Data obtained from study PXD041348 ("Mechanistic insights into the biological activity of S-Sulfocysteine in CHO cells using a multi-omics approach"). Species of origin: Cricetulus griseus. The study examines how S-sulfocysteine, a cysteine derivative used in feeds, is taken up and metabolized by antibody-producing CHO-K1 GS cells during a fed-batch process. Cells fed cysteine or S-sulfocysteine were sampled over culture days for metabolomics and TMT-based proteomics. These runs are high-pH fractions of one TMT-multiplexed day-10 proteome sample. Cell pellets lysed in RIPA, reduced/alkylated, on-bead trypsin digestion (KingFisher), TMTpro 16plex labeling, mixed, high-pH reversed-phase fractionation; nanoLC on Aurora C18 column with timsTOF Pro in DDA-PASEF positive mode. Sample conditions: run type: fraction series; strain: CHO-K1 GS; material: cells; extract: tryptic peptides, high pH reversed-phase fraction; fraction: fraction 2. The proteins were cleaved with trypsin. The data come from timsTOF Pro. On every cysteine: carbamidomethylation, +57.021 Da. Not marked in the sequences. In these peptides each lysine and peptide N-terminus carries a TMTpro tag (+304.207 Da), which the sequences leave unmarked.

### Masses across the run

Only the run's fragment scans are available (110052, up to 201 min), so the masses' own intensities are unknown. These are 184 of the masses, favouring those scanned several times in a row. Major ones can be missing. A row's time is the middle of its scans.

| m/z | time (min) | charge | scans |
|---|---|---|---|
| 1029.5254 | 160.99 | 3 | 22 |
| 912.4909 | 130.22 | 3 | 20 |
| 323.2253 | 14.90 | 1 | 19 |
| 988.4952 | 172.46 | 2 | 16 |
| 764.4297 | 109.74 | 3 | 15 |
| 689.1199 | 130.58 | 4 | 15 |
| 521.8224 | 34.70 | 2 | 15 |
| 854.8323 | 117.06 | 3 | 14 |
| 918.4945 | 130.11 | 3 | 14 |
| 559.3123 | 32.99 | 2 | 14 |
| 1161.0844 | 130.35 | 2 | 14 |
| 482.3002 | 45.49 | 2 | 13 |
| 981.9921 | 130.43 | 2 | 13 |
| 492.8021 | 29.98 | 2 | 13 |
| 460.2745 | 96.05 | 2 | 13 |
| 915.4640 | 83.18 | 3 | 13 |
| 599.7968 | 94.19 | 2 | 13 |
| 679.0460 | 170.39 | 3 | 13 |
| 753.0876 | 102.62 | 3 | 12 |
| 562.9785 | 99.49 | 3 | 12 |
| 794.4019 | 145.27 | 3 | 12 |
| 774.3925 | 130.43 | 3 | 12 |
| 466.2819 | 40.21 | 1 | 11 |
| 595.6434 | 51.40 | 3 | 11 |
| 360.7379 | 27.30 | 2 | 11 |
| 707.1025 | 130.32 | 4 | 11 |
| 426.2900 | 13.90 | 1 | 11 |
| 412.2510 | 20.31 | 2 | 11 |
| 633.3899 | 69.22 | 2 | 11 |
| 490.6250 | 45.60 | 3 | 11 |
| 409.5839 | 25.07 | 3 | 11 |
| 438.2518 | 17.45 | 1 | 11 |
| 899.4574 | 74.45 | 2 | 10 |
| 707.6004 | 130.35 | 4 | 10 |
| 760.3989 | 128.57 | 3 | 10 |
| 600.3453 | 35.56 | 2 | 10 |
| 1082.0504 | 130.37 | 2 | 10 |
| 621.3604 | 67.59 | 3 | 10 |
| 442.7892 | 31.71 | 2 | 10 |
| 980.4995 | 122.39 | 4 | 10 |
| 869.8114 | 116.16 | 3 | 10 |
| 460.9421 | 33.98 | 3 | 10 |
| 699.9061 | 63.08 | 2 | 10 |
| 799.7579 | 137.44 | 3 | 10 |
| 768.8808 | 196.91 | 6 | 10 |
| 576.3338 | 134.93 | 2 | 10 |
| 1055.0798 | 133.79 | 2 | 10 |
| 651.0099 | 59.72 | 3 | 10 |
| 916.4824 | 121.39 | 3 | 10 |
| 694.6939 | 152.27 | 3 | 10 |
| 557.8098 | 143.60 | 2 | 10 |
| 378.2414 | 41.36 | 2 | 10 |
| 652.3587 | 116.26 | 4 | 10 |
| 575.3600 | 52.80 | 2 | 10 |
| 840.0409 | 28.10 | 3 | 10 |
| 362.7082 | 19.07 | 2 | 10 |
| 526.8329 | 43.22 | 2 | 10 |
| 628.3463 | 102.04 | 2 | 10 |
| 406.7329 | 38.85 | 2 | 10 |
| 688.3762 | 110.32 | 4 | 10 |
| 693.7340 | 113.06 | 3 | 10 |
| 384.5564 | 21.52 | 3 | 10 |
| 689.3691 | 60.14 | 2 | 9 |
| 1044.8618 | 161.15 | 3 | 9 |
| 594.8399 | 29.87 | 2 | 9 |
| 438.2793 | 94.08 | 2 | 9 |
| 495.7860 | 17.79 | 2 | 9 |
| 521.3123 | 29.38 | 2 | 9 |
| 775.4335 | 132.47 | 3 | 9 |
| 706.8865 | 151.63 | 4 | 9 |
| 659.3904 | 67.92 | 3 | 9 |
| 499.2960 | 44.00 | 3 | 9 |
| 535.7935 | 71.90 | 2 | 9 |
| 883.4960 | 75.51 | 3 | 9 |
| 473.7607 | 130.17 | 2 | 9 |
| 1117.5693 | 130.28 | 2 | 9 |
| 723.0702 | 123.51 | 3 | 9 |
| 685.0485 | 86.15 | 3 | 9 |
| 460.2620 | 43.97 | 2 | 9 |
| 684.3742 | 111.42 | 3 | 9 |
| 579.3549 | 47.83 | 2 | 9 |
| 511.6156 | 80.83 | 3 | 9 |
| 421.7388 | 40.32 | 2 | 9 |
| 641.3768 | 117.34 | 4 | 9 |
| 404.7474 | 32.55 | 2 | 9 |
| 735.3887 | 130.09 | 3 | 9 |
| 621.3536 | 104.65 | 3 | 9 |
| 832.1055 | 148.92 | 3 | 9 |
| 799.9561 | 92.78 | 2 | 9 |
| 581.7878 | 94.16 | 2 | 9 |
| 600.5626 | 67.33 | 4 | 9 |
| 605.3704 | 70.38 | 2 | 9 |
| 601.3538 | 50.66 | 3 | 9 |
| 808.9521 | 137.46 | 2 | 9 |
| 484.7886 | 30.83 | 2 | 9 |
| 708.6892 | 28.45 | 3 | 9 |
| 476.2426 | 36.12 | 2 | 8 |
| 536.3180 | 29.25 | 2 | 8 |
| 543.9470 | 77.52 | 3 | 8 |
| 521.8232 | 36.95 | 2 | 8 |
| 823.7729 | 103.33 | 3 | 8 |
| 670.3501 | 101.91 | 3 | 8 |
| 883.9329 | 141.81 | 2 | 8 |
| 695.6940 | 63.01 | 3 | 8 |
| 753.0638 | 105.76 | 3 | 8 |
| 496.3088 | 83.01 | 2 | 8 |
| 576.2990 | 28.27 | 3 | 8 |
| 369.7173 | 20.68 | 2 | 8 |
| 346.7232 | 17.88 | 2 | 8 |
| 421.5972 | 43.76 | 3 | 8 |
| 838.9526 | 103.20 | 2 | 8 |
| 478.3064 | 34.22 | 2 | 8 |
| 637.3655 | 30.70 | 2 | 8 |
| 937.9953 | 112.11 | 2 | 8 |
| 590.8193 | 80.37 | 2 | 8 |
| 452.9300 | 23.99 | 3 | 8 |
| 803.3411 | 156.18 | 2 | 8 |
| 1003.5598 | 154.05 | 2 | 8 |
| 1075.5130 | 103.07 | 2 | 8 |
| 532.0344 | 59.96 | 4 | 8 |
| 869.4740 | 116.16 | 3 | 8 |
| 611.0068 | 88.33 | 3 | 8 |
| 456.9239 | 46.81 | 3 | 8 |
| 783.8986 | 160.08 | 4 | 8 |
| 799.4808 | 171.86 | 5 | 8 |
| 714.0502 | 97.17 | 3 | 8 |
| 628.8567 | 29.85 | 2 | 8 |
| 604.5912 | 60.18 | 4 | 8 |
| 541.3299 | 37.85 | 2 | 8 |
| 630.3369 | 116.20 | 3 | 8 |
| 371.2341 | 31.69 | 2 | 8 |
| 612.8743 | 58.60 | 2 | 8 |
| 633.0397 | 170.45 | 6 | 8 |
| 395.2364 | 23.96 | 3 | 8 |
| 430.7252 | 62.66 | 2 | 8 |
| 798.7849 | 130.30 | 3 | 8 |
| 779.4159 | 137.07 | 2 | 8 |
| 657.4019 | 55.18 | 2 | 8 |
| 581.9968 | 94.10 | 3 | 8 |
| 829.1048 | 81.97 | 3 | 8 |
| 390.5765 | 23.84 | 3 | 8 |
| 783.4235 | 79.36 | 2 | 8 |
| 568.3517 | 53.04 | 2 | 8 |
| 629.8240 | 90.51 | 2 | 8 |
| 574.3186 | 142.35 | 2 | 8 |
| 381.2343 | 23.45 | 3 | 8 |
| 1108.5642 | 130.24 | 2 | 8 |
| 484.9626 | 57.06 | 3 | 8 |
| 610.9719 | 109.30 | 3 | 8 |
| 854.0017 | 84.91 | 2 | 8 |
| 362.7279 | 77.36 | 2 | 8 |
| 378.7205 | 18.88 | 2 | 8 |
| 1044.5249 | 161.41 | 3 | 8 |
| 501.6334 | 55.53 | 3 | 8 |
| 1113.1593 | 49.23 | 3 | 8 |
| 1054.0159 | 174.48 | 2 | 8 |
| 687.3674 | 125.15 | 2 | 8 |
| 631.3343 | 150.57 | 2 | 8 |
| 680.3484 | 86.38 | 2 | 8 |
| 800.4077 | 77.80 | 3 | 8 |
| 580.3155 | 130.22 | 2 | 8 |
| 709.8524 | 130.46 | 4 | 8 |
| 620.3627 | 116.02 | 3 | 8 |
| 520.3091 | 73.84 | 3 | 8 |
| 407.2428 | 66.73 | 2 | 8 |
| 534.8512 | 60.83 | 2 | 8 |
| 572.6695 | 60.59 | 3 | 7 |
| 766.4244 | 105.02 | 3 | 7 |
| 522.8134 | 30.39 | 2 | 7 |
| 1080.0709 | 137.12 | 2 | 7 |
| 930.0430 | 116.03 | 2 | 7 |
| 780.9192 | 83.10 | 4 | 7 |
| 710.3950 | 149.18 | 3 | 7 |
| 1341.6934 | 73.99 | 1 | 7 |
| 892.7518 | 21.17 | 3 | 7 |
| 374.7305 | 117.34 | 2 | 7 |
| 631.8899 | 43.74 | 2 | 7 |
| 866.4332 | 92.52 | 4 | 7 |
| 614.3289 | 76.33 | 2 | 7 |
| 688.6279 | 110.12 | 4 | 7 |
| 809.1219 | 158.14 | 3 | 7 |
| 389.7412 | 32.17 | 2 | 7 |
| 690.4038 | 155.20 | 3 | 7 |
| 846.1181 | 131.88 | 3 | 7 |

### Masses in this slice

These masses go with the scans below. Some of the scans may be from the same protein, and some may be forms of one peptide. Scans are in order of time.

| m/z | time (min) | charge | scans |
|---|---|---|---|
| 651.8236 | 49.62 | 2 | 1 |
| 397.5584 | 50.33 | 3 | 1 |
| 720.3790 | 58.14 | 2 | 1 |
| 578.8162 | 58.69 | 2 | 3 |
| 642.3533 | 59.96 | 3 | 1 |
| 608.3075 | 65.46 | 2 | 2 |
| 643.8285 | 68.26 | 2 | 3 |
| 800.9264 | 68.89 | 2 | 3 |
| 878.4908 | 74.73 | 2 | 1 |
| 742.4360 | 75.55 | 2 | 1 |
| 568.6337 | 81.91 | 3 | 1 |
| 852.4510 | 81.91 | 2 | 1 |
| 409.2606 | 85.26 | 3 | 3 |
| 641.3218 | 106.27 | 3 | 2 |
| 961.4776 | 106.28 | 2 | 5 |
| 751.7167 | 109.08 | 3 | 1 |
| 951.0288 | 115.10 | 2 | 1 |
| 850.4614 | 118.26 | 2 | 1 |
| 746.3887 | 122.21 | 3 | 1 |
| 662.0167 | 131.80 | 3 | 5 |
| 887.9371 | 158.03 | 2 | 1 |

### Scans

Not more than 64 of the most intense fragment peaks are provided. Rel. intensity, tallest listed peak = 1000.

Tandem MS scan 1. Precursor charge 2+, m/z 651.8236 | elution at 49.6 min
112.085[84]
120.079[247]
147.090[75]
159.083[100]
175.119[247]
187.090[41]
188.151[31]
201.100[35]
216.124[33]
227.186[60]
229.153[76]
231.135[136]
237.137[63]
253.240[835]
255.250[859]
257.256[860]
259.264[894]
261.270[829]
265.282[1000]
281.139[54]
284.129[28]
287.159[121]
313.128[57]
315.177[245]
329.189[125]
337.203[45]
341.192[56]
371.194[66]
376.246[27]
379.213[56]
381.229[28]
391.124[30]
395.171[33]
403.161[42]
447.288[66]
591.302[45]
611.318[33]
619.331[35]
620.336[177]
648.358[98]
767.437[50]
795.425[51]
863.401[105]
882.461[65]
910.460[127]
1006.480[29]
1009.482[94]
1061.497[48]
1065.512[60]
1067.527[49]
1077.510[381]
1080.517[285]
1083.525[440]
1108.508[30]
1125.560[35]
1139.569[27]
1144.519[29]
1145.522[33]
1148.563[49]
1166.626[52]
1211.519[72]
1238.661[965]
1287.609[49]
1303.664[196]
Assignment: AASNFDAM[Oxidation]R - 0.90
Protein: Annexin (Anxa7, A0A8C2M2V3)
Fragment matches: 175.12 (y1) | 376.25 (b1) | 447.29 (b2) | 648.36 (b4) | 795.43 (b5) | 910.46 (b6) | 329.19 (y3-CH4SO) | 863.40 (y8-CH4SO) | 767.44 (a5) | 882.46 (a6) | 112.09 (imm R-NH3) | 120.08 (imm F)

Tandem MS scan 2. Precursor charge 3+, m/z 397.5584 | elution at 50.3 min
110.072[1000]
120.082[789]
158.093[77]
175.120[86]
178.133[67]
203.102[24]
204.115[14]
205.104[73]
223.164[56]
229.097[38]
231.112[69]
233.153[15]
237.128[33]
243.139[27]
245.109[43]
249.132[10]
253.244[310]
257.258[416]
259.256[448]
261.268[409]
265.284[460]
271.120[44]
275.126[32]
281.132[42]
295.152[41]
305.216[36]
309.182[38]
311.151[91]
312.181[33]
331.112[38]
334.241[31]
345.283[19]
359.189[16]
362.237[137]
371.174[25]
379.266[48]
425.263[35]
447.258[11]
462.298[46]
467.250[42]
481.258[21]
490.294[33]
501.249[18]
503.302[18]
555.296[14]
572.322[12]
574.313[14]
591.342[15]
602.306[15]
Assignment: GQEFLHR - 0.98
Protein: ATP-binding cassette sub-family C member 5 (Abcc5, A0A9J7JGL1)
Fragment matches: 175.12 (y1) | 312.18 (y2) | 425.26 (y3) | 572.32 (y4) | 362.24 (b1) | 490.29 (b2) | 158.09 (y1-NH3) | 295.15 (y2-NH3) | 555.30 (y4-NH3) | 602.31 (b3-NH3) | 334.24 (a1) | 462.30 (a2) | 591.34 (a3) | 110.07 (imm H) | 120.08 (imm F) | 305.22 (intact tag)

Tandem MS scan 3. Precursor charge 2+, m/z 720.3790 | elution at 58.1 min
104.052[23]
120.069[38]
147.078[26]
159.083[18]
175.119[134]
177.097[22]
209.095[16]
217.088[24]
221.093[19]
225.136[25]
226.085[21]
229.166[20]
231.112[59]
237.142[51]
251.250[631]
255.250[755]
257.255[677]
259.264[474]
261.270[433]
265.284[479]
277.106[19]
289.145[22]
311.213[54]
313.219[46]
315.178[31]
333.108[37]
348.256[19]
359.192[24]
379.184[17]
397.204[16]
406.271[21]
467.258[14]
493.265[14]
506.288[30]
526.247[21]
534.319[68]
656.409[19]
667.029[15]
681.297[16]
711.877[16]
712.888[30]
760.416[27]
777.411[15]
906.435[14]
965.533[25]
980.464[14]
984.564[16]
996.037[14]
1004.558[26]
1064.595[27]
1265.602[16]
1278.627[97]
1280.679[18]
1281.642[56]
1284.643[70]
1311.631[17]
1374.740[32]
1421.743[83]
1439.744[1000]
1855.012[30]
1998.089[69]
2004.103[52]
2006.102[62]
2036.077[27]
Assignment: TQPESSSMLR - 0.90
Protein: Alpha-1,6-mannosylglycoprotein 6-beta-N-acetylglucosaminyltransferase A (MGAT5, P97259)
Fragment matches: 175.12 (y1) | 906.44 (y8) | 534.32 (b2) | 760.42 (b4) | 711.88 (p-NH3++) | 1439.74 (p) | 104.05 (imm M)

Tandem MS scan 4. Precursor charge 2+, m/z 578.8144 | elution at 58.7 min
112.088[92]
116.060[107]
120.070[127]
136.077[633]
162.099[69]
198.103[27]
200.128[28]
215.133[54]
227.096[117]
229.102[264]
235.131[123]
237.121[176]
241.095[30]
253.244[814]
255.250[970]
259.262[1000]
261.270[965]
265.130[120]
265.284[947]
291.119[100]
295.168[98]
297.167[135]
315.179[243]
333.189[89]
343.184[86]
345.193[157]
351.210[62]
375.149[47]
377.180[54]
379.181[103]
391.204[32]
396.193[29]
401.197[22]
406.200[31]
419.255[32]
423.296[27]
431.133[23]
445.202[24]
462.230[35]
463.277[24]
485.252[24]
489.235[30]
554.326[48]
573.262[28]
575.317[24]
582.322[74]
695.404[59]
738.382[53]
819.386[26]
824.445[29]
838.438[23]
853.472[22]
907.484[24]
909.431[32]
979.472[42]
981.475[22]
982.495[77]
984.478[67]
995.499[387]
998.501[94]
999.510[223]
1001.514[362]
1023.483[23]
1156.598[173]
Assignment: NYLETGR - 0.90
Protein: Adenosine 3'-phospho 5'-phosphosulfate transporter 1 (Slc35b2, A0A9J7J1R8)
Fragment matches: 333.19 (y3) | 462.23 (y4) | 575.32 (y5) | 738.38 (y6) | 419.26 (b1) | 582.32 (b2) | 695.40 (b3) | 824.45 (b4) | 315.18 (y3-H2O) | 445.20 (y4-NH3) | 907.48 (b5-H2O) | 554.33 (a2) | 112.09 (imm R-NH3) | 136.08 (imm Y)

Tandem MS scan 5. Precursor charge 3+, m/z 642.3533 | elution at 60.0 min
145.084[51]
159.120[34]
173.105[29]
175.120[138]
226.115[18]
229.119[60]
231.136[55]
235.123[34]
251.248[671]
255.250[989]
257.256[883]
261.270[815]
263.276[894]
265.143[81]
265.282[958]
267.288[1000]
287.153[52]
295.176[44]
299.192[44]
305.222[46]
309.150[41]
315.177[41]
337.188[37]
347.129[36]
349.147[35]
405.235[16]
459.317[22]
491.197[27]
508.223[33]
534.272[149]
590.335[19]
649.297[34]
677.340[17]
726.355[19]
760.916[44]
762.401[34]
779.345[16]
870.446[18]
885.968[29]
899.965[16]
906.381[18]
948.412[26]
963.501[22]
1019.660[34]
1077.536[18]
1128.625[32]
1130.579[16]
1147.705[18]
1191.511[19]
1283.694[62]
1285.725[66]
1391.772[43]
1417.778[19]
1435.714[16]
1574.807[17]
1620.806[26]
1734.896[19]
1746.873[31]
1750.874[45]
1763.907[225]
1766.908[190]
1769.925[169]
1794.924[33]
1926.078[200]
Assignment: PANKQEDEVMR - 0.85
Protein: Anaphase-promoting complex subunit 7 (H671_4g11508, A0A061I5E3)
Fragment matches: 175.12 (y1) | 405.24 (y3) | 534.27 (y4) | 649.30 (y5) | 906.38 (y7) | 762.40 (y10++) | 1019.66 (b4) | 1147.71 (b5) | 1391.77 (b7) | 760.92 (b8++) | 1435.71 (y9-NH3)

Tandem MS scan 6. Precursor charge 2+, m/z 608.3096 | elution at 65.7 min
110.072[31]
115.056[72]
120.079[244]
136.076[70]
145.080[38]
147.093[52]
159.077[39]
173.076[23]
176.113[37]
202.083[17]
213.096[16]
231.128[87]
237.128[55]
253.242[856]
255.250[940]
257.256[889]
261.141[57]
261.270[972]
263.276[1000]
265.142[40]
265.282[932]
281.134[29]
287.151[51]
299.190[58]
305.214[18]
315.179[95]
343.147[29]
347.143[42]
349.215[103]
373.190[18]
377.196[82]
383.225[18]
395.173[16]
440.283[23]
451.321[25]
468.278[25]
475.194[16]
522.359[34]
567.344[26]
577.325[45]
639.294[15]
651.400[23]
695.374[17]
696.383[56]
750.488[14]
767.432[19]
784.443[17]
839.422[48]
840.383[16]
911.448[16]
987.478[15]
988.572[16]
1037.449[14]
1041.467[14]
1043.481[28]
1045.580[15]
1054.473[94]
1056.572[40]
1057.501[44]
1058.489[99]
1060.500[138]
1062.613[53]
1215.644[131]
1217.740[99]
Assignment: none found

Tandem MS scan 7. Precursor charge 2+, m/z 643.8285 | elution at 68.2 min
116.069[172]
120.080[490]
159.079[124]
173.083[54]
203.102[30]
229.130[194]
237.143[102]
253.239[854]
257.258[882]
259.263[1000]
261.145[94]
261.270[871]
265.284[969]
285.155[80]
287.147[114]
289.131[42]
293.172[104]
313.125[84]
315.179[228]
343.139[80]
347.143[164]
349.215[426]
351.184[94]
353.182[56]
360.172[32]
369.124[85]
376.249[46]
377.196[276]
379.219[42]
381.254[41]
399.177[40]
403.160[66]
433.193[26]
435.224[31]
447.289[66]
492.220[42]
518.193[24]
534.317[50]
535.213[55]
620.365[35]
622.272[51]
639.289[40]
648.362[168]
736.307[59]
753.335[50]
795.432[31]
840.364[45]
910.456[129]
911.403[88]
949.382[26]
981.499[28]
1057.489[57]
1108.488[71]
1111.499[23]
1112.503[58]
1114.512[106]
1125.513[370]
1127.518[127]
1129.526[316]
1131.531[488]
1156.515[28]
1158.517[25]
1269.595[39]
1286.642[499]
Against scan 1, the neutral mass is about 15.99 Da lighter. Shared peaks include scan 1's b1, b2, b4, b5 and b6.
Assignment: AASNFDAMR - 0.99
Protein: Annexin (Anxa7, A0A8C2M2V3)
Fragment matches: 377.20 (y3) | 492.22 (y4) | 639.29 (y5) | 753.34 (y6) | 840.36 (y7) | 911.40 (y8) | 376.25 (b1) | 447.29 (b2) | 534.32 (b3) | 648.36 (b4) | 795.43 (b5) | 910.46 (b6) | 981.50 (b7) | 289.13 (y2-NH3) | 360.17 (y3-NH3) | 622.27 (y5-NH3) | 736.31 (y6-NH3) | 620.37 (a4) | 1286.64 (p) | 120.08 (imm F)

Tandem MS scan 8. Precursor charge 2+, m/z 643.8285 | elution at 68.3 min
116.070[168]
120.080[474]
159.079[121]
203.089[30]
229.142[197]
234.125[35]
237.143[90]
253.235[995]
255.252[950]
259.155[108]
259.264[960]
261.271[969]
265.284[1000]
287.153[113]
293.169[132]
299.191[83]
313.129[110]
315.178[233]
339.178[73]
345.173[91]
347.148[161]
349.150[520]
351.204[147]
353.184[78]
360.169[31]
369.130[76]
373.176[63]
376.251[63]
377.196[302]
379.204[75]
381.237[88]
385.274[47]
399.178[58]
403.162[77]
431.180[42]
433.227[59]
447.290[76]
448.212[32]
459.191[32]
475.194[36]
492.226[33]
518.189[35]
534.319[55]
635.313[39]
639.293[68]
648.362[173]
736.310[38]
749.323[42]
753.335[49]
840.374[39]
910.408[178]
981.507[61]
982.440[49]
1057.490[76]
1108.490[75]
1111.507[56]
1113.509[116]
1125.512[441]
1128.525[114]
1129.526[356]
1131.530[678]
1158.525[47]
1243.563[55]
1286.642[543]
Same precursor as scan 7 and at about the same time. Shared peaks include scan 7's b3, b4, b7, y3, y4, y5, y6 and y7.
Assignment: AASNFDAMR - 0.90
Protein: Annexin (Anxa7, A0A8C2M2V3)
Fragment matches: 377.20 (y3) | 492.23 (y4) | 639.29 (y5) | 753.34 (y6) | 840.37 (y7) | 376.25 (b1) | 447.29 (b2) | 534.32 (b3) | 648.36 (b4) | 981.51 (b7) | 360.17 (y3-NH3) | 475.19 (y4-NH3) | 736.31 (y6-NH3) | 635.31 (p-NH3++) | 1286.64 (p) | 120.08 (imm F)

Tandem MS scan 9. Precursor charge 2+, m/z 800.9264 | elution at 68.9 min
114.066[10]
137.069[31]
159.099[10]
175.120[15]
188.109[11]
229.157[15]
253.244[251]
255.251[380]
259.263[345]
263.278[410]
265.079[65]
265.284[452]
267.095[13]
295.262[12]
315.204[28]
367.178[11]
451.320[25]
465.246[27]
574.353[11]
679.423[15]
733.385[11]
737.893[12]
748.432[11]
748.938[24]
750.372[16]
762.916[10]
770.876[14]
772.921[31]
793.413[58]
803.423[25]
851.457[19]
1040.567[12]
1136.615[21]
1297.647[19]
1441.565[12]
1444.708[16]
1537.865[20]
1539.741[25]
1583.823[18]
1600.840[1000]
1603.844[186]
Assignment: CPSTGDDLK - 0.90
Protein: NHS like 2 (Nhsl2, A0A8C2MHM0)
Fragment matches: 451.32 (y1) | 679.42 (y3) | 1136.62 (y8) | 465.25 (b1) | 750.37 (b4) | 1600.84 (p)

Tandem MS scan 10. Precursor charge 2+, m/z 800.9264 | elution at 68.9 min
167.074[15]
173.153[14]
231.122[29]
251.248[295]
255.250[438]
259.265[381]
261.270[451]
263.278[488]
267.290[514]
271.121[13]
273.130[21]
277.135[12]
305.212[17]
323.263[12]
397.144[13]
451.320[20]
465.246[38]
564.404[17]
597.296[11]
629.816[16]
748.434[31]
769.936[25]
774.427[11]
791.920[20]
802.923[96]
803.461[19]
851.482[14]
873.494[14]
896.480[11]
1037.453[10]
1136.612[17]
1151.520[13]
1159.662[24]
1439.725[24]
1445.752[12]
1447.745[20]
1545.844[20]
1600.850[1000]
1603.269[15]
The same precursor as scan 9 and at about the same time. Recurring here: that scan's b1, y1 and y8.
Assignment: CPSTGDDLK - 0.90
Protein: NHS like 2 (Nhsl2, A0A8C2MHM0)
Fragment matches: 451.32 (y1) | 564.40 (y2) | 851.48 (y5) | 1136.61 (y8) | 465.25 (b1) | 1037.45 (b7) | 791.92 (p-H2O++) | 1600.85 (p) | 305.21 (intact tag)

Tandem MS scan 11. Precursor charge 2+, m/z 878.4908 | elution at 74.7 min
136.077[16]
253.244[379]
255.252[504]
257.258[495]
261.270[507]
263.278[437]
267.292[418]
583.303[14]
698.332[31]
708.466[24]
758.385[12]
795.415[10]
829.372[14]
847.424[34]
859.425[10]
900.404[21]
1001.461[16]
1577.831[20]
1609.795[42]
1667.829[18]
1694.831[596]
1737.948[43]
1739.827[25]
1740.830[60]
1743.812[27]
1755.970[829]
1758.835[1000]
Assignment: DLTGNQDSVAK - 0.60
Protein: TBC1 domain family member 31 (LOC103158824, A0A9J7K1R5), if the peptide is right
Fragment matches: 708.47 (y4) | 1755.97 (p)

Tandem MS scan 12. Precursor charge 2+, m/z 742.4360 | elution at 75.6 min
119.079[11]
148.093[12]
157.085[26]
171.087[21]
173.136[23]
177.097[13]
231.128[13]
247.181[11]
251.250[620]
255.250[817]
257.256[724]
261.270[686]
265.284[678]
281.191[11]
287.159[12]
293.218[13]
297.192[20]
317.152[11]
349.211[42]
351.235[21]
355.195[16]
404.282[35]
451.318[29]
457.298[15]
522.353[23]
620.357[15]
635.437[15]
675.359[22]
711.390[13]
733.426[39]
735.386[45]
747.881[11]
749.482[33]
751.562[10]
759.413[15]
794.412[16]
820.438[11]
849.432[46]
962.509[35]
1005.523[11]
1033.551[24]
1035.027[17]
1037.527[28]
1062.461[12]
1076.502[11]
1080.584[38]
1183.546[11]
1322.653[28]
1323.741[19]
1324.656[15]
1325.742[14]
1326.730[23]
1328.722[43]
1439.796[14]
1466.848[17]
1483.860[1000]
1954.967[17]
Assignment: VSEDNLAK - 0.90
Protein: TBC1 domain family member 31 (LOC103158824, A0A9J7K1R5)
Fragment matches: 451.32 (y1) | 522.35 (y2) | 635.44 (y3) | 749.48 (y4) | 1080.58 (y7) | 404.28 (b1) | 620.36 (b3) | 735.39 (b4) | 849.43 (b5) | 962.51 (b6) | 1033.55 (b7) | 733.43 (p-H2O++) | 1483.86 (p)

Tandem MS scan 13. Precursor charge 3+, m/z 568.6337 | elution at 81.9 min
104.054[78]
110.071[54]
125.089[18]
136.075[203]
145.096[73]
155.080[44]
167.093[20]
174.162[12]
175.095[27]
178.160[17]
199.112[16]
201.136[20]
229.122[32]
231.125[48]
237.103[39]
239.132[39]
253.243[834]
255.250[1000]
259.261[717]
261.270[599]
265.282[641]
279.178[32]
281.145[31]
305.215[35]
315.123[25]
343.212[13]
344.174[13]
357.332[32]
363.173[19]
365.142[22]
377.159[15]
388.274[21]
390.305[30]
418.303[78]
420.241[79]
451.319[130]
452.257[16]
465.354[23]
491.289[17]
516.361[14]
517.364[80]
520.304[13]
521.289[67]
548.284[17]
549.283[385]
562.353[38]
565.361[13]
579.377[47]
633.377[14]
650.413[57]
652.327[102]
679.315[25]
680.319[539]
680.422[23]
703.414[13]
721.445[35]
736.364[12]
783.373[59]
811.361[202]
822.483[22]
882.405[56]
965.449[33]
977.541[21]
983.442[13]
Assignment: DEMMATAAQK - 0.99
Protein: Asparagine synthetase [glutamine-hydrolyzing] (ASNS, P19891)
Fragment matches: 451.32 (y1) | 579.38 (y2) | 650.41 (y3) | 721.45 (y4) | 420.24 (b1) | 549.28 (b2) | 680.32 (b3) | 811.36 (b4) | 882.41 (b5) | 983.44 (b6) | 562.35 (y2-NH3) | 965.45 (b6-H2O) | 521.29 (a2) | 652.33 (a3) | 783.37 (a4) | 104.05 (imm M) | 305.22 (intact tag)

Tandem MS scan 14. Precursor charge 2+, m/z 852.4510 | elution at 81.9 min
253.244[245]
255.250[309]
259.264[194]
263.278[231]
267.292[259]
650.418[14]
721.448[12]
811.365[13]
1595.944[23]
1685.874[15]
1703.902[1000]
Same neutral mass as scan 13, in a different charge state and at about the same time. Shared peaks include scan 13's b4, y3 and y4.
Assignment: DEMMATAAQK - 0.90
Protein: Asparagine synthetase [glutamine-hydrolyzing] (ASNS, P19891)
Fragment matches: 650.42 (y3) | 721.45 (y4) | 811.37 (b4) | 1703.90 (p)

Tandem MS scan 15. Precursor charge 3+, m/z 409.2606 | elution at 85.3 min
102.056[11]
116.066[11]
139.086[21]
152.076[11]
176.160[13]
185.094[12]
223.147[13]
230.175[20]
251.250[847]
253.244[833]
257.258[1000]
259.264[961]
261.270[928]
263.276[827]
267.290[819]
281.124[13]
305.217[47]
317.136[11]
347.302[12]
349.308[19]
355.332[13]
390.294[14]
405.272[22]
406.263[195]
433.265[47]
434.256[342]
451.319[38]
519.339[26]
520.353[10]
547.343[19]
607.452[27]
Assignment: no reliable match

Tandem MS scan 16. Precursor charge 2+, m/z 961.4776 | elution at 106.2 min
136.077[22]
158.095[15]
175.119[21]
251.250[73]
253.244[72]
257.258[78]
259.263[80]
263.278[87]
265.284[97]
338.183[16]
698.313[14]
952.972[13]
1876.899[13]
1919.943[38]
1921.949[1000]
Assignment: TLSTMIASDTSGDYR - 0.60
Protein: Annexin (Anxa7, A0A8C2M2V3), if the peptide is right
Fragment matches: 175.12 (y1) | 338.18 (y2) | 698.31 (y6) | 158.10 (y1-NH3) | 952.97 (p-NH3++) | 1921.95 (p) | 136.08 (imm Y)

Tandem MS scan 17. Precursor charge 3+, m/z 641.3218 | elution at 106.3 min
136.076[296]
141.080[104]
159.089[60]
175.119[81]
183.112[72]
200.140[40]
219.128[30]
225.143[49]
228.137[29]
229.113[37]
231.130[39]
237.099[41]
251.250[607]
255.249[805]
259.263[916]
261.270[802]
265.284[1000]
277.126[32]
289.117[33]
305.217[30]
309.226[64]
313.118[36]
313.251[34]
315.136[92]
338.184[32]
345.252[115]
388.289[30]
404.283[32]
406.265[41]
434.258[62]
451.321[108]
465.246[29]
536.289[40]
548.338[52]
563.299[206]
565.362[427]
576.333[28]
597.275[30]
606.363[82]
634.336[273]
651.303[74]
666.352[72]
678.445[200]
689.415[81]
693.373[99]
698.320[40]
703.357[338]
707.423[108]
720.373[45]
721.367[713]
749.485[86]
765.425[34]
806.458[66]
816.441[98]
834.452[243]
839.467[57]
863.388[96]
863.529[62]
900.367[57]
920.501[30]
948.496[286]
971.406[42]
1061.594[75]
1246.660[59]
Assignment: TLSTMIASDTSGDYR - 0.90
Protein: Annexin (Anxa7, A0A8C2M2V3)
Fragment matches: 175.12 (y1) | 338.18 (y2) | 698.32 (y6) | 900.37 (y8) | 971.41 (y9) | 406.27 (b1) | 707.42 (b4) | 689.42 (b4-H2O) | 136.08 (imm Y) | 305.22 (intact tag)

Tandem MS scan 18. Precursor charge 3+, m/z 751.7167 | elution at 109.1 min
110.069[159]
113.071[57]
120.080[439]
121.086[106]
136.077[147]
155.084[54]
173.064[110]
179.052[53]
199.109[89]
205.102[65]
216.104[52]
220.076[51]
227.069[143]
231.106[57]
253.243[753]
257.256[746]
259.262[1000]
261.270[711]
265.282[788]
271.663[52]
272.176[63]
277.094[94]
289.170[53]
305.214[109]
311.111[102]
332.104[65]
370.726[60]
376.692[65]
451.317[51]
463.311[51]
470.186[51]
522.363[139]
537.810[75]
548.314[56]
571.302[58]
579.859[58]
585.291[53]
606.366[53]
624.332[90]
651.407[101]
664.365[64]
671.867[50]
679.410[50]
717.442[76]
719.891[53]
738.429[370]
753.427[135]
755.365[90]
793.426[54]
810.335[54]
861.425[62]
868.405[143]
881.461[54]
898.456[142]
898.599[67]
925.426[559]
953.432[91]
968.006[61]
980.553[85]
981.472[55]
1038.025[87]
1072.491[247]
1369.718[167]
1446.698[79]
Assignment: AM[Oxidation]TEDGFLAVCSEAK - 0.99
Protein: Asparagine synthetase [glutamine-hydrolyzing] (ASNS, P19891)
Fragment matches: 451.32 (y1) | 522.36 (y2) | 651.41 (y3) | 738.43 (y4) | 898.46 (y5) | 624.33 (b3) | 868.41 (b5) | 925.43 (b6) | 1072.49 (b7) | 861.43 (b6-CH4SO) | 120.08 (imm F) | 305.21 (intact tag)

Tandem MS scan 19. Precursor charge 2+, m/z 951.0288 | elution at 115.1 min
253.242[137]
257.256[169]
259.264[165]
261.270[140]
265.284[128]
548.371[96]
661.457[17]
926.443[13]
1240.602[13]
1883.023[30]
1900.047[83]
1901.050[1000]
Assignment: ETFEDSNLLPK - 0.90
Protein: Asparagine synthetase [glutamine-hydrolyzing] (ASNS, P19891)
Fragment matches: 548.37 (y2) | 661.46 (y3) | 926.44 (b5) | 1240.60 (b8) | 1901.05 (p)

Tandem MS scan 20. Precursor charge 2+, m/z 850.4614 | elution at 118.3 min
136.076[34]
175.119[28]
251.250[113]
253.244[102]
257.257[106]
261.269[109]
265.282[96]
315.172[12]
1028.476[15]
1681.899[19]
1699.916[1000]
Assignment: SESYQEVATLLR - 0.60
Protein: TBC1 domain family member 31 (LOC103158824, A0A9J7K1R5), if the peptide is right
Fragment matches: 175.12 (y1) | 1028.48 (b6) | 1699.92 (p) | 136.08 (imm Y)

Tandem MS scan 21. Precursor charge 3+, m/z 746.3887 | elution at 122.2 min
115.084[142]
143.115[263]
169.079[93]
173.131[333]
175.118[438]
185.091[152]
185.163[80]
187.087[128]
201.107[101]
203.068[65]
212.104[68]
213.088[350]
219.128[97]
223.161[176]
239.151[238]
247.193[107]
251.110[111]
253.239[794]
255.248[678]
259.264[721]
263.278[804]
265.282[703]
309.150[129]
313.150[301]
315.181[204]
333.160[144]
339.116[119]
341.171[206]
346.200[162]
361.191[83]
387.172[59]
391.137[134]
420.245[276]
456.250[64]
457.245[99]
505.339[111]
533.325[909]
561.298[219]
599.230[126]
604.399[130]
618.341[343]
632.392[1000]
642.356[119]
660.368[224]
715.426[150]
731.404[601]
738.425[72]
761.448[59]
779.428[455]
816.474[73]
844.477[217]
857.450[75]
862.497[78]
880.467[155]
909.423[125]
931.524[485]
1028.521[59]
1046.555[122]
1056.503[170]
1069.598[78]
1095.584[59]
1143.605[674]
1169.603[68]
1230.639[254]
Against scan 18, this peptide measures about 15.98 Da lighter. Recurring here: that scan's y4. Shifted by that mass: that scan's b6 to 909.42, b7 to 1056.50.
Assignment: AMTEDGFLAVCSEAK - 0.60
Protein: Asparagine synthetase [glutamine-hydrolyzing] (ASNS, P19891), if the peptide is right
Fragment matches: 738.43 (y4) | 909.42 (b6) | 1056.50 (b7) | 1169.60 (b8) | 505.34 (y2-NH3) | 880.47 (y5-H2O)

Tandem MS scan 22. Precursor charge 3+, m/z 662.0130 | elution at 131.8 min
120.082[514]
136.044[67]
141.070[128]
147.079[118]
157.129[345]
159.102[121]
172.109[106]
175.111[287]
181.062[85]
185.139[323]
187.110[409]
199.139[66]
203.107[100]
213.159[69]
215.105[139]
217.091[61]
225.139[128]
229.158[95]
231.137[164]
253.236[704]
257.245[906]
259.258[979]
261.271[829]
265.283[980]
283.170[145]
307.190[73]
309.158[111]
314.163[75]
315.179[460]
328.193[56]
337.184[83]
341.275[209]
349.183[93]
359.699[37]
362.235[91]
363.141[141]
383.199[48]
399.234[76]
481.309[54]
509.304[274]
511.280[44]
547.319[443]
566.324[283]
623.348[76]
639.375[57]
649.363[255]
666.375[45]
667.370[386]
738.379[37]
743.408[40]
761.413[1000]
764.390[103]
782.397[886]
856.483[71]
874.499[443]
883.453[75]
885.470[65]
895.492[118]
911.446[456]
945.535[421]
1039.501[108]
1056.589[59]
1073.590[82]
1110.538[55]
Assignment: GFGTDEQAIVDVVSSR - 0.99
Protein: Annexin (Anxa7, A0A8C2M2V3)
Fragment matches: 349.18 (y3) | 547.32 (y5) | 761.41 (y7) | 874.50 (y8) | 945.54 (y9) | 1073.59 (y10) | 362.24 (b1) | 509.30 (b2) | 566.32 (b3) | 667.37 (b4) | 782.40 (b5) | 911.45 (b6) | 1039.50 (b7) | 1110.54 (b8) | 743.41 (y7-H2O) | 856.48 (y8-H2O) | 649.36 (b4-H2O) | 764.39 (b5-H2O) | 481.31 (a2) | 639.38 (a4) | 883.45 (a6) | 213.16 (int(IV)) | 120.08 (imm F)

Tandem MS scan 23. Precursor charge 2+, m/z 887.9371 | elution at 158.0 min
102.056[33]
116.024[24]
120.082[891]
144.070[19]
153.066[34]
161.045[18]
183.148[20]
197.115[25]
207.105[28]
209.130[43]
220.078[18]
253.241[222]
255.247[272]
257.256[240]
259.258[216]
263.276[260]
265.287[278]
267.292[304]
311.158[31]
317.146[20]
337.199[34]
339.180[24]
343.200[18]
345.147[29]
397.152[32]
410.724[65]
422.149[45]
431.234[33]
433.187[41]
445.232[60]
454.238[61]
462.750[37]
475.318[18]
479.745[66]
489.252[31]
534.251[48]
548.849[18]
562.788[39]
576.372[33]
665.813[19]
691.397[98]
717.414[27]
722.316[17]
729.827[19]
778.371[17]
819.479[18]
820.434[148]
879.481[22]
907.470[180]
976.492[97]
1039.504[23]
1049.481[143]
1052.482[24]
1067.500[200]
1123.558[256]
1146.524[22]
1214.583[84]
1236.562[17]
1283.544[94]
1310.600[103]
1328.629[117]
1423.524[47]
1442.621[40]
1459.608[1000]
Assignment: LGTDESCFNMILA - 0.99
Protein: Annexin (Anxa7, A0A8C2M2V3)
Fragment matches: 475.32 (b2) | 576.37 (b3) | 691.40 (b4) | 820.43 (b5) | 907.47 (b6) | 1067.50 (b7) | 1214.58 (b8) | 1328.63 (b9) | 1283.54 (y11-NH3) | 1049.48 (b7-H2O) | 1310.60 (b9-H2O) | 1442.62 (b10-NH3) | 879.48 (a6) | 1039.50 (a7) | 422.15 (int(CFN)) | 102.06 (imm E) | 120.08 (imm F)

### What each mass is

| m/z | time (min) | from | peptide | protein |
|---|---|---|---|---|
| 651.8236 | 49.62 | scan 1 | AASNFDAM[Oxidation]R | Anxa7 |
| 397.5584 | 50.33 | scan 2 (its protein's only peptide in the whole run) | GQEFLHR | Abcc5 (rests on one peptide) |
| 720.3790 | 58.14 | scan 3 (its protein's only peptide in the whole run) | TQPESSSMLR | MGAT5 (rests on one peptide) |
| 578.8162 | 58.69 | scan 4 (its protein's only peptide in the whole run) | NYLETGR | Slc35b2 (rests on one peptide) |
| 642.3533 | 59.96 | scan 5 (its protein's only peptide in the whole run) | PANKQEDEVMR | Anaphase-promoting complex subunit 7 (A0A061I5E3) (rests on one peptide) |
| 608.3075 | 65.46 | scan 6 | unlabelled | - |
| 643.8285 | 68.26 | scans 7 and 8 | AASNFDAMR | Anxa7 |
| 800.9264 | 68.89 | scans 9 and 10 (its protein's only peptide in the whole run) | CPSTGDDLK | Nhsl2 (rests on one peptide) |
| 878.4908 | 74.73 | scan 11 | DLTGNQDSVAK (uncertain) | TBC1 domain family member 31 (A0A9J7K1R5), if the peptide is right |
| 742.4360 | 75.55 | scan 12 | VSEDNLAK | TBC1 domain family member 31 (A0A9J7K1R5) |
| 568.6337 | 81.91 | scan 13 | DEMMATAAQK | ASNS |
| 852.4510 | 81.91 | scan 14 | DEMMATAAQK | ASNS |
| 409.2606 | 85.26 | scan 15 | unlabelled | - |
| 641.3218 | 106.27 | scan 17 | TLSTMIASDTSGDYR | Anxa7 |
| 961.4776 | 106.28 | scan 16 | TLSTMIASDTSGDYR (uncertain) | Anxa7, if the peptide is right |
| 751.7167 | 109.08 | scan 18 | AM[Oxidation]TEDGFLAVCSEAK | ASNS |
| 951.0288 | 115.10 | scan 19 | ETFEDSNLLPK | ASNS |
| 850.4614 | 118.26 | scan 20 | SESYQEVATLLR (uncertain) | TBC1 domain family member 31 (A0A9J7K1R5), if the peptide is right |
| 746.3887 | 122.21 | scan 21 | AMTEDGFLAVCSEAK (uncertain) | ASNS, if the peptide is right |
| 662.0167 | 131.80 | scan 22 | GFGTDEQAIVDVVSSR | Anxa7 |
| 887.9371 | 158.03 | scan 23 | LGTDESCFNMILA | Anxa7 |

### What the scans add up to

- Scans 1, 7, 8, 17, 22 and 23: 4 peptides of Annexin (Anxa7, A0A8C2M2V3). These scans cover residues 156-164, 175-190, 332-344 and 440-454 of its 463 residues. Scan 16 may belong here too.
- Scans 13, 14, 18 and 19: 3 peptides of Asparagine synthetase [glutamine-hydrolyzing] (ASNS, P19891). These scans cover residues 148-162, 450-460 and 495-504 of its 561 residues. Scan 21 may belong here too.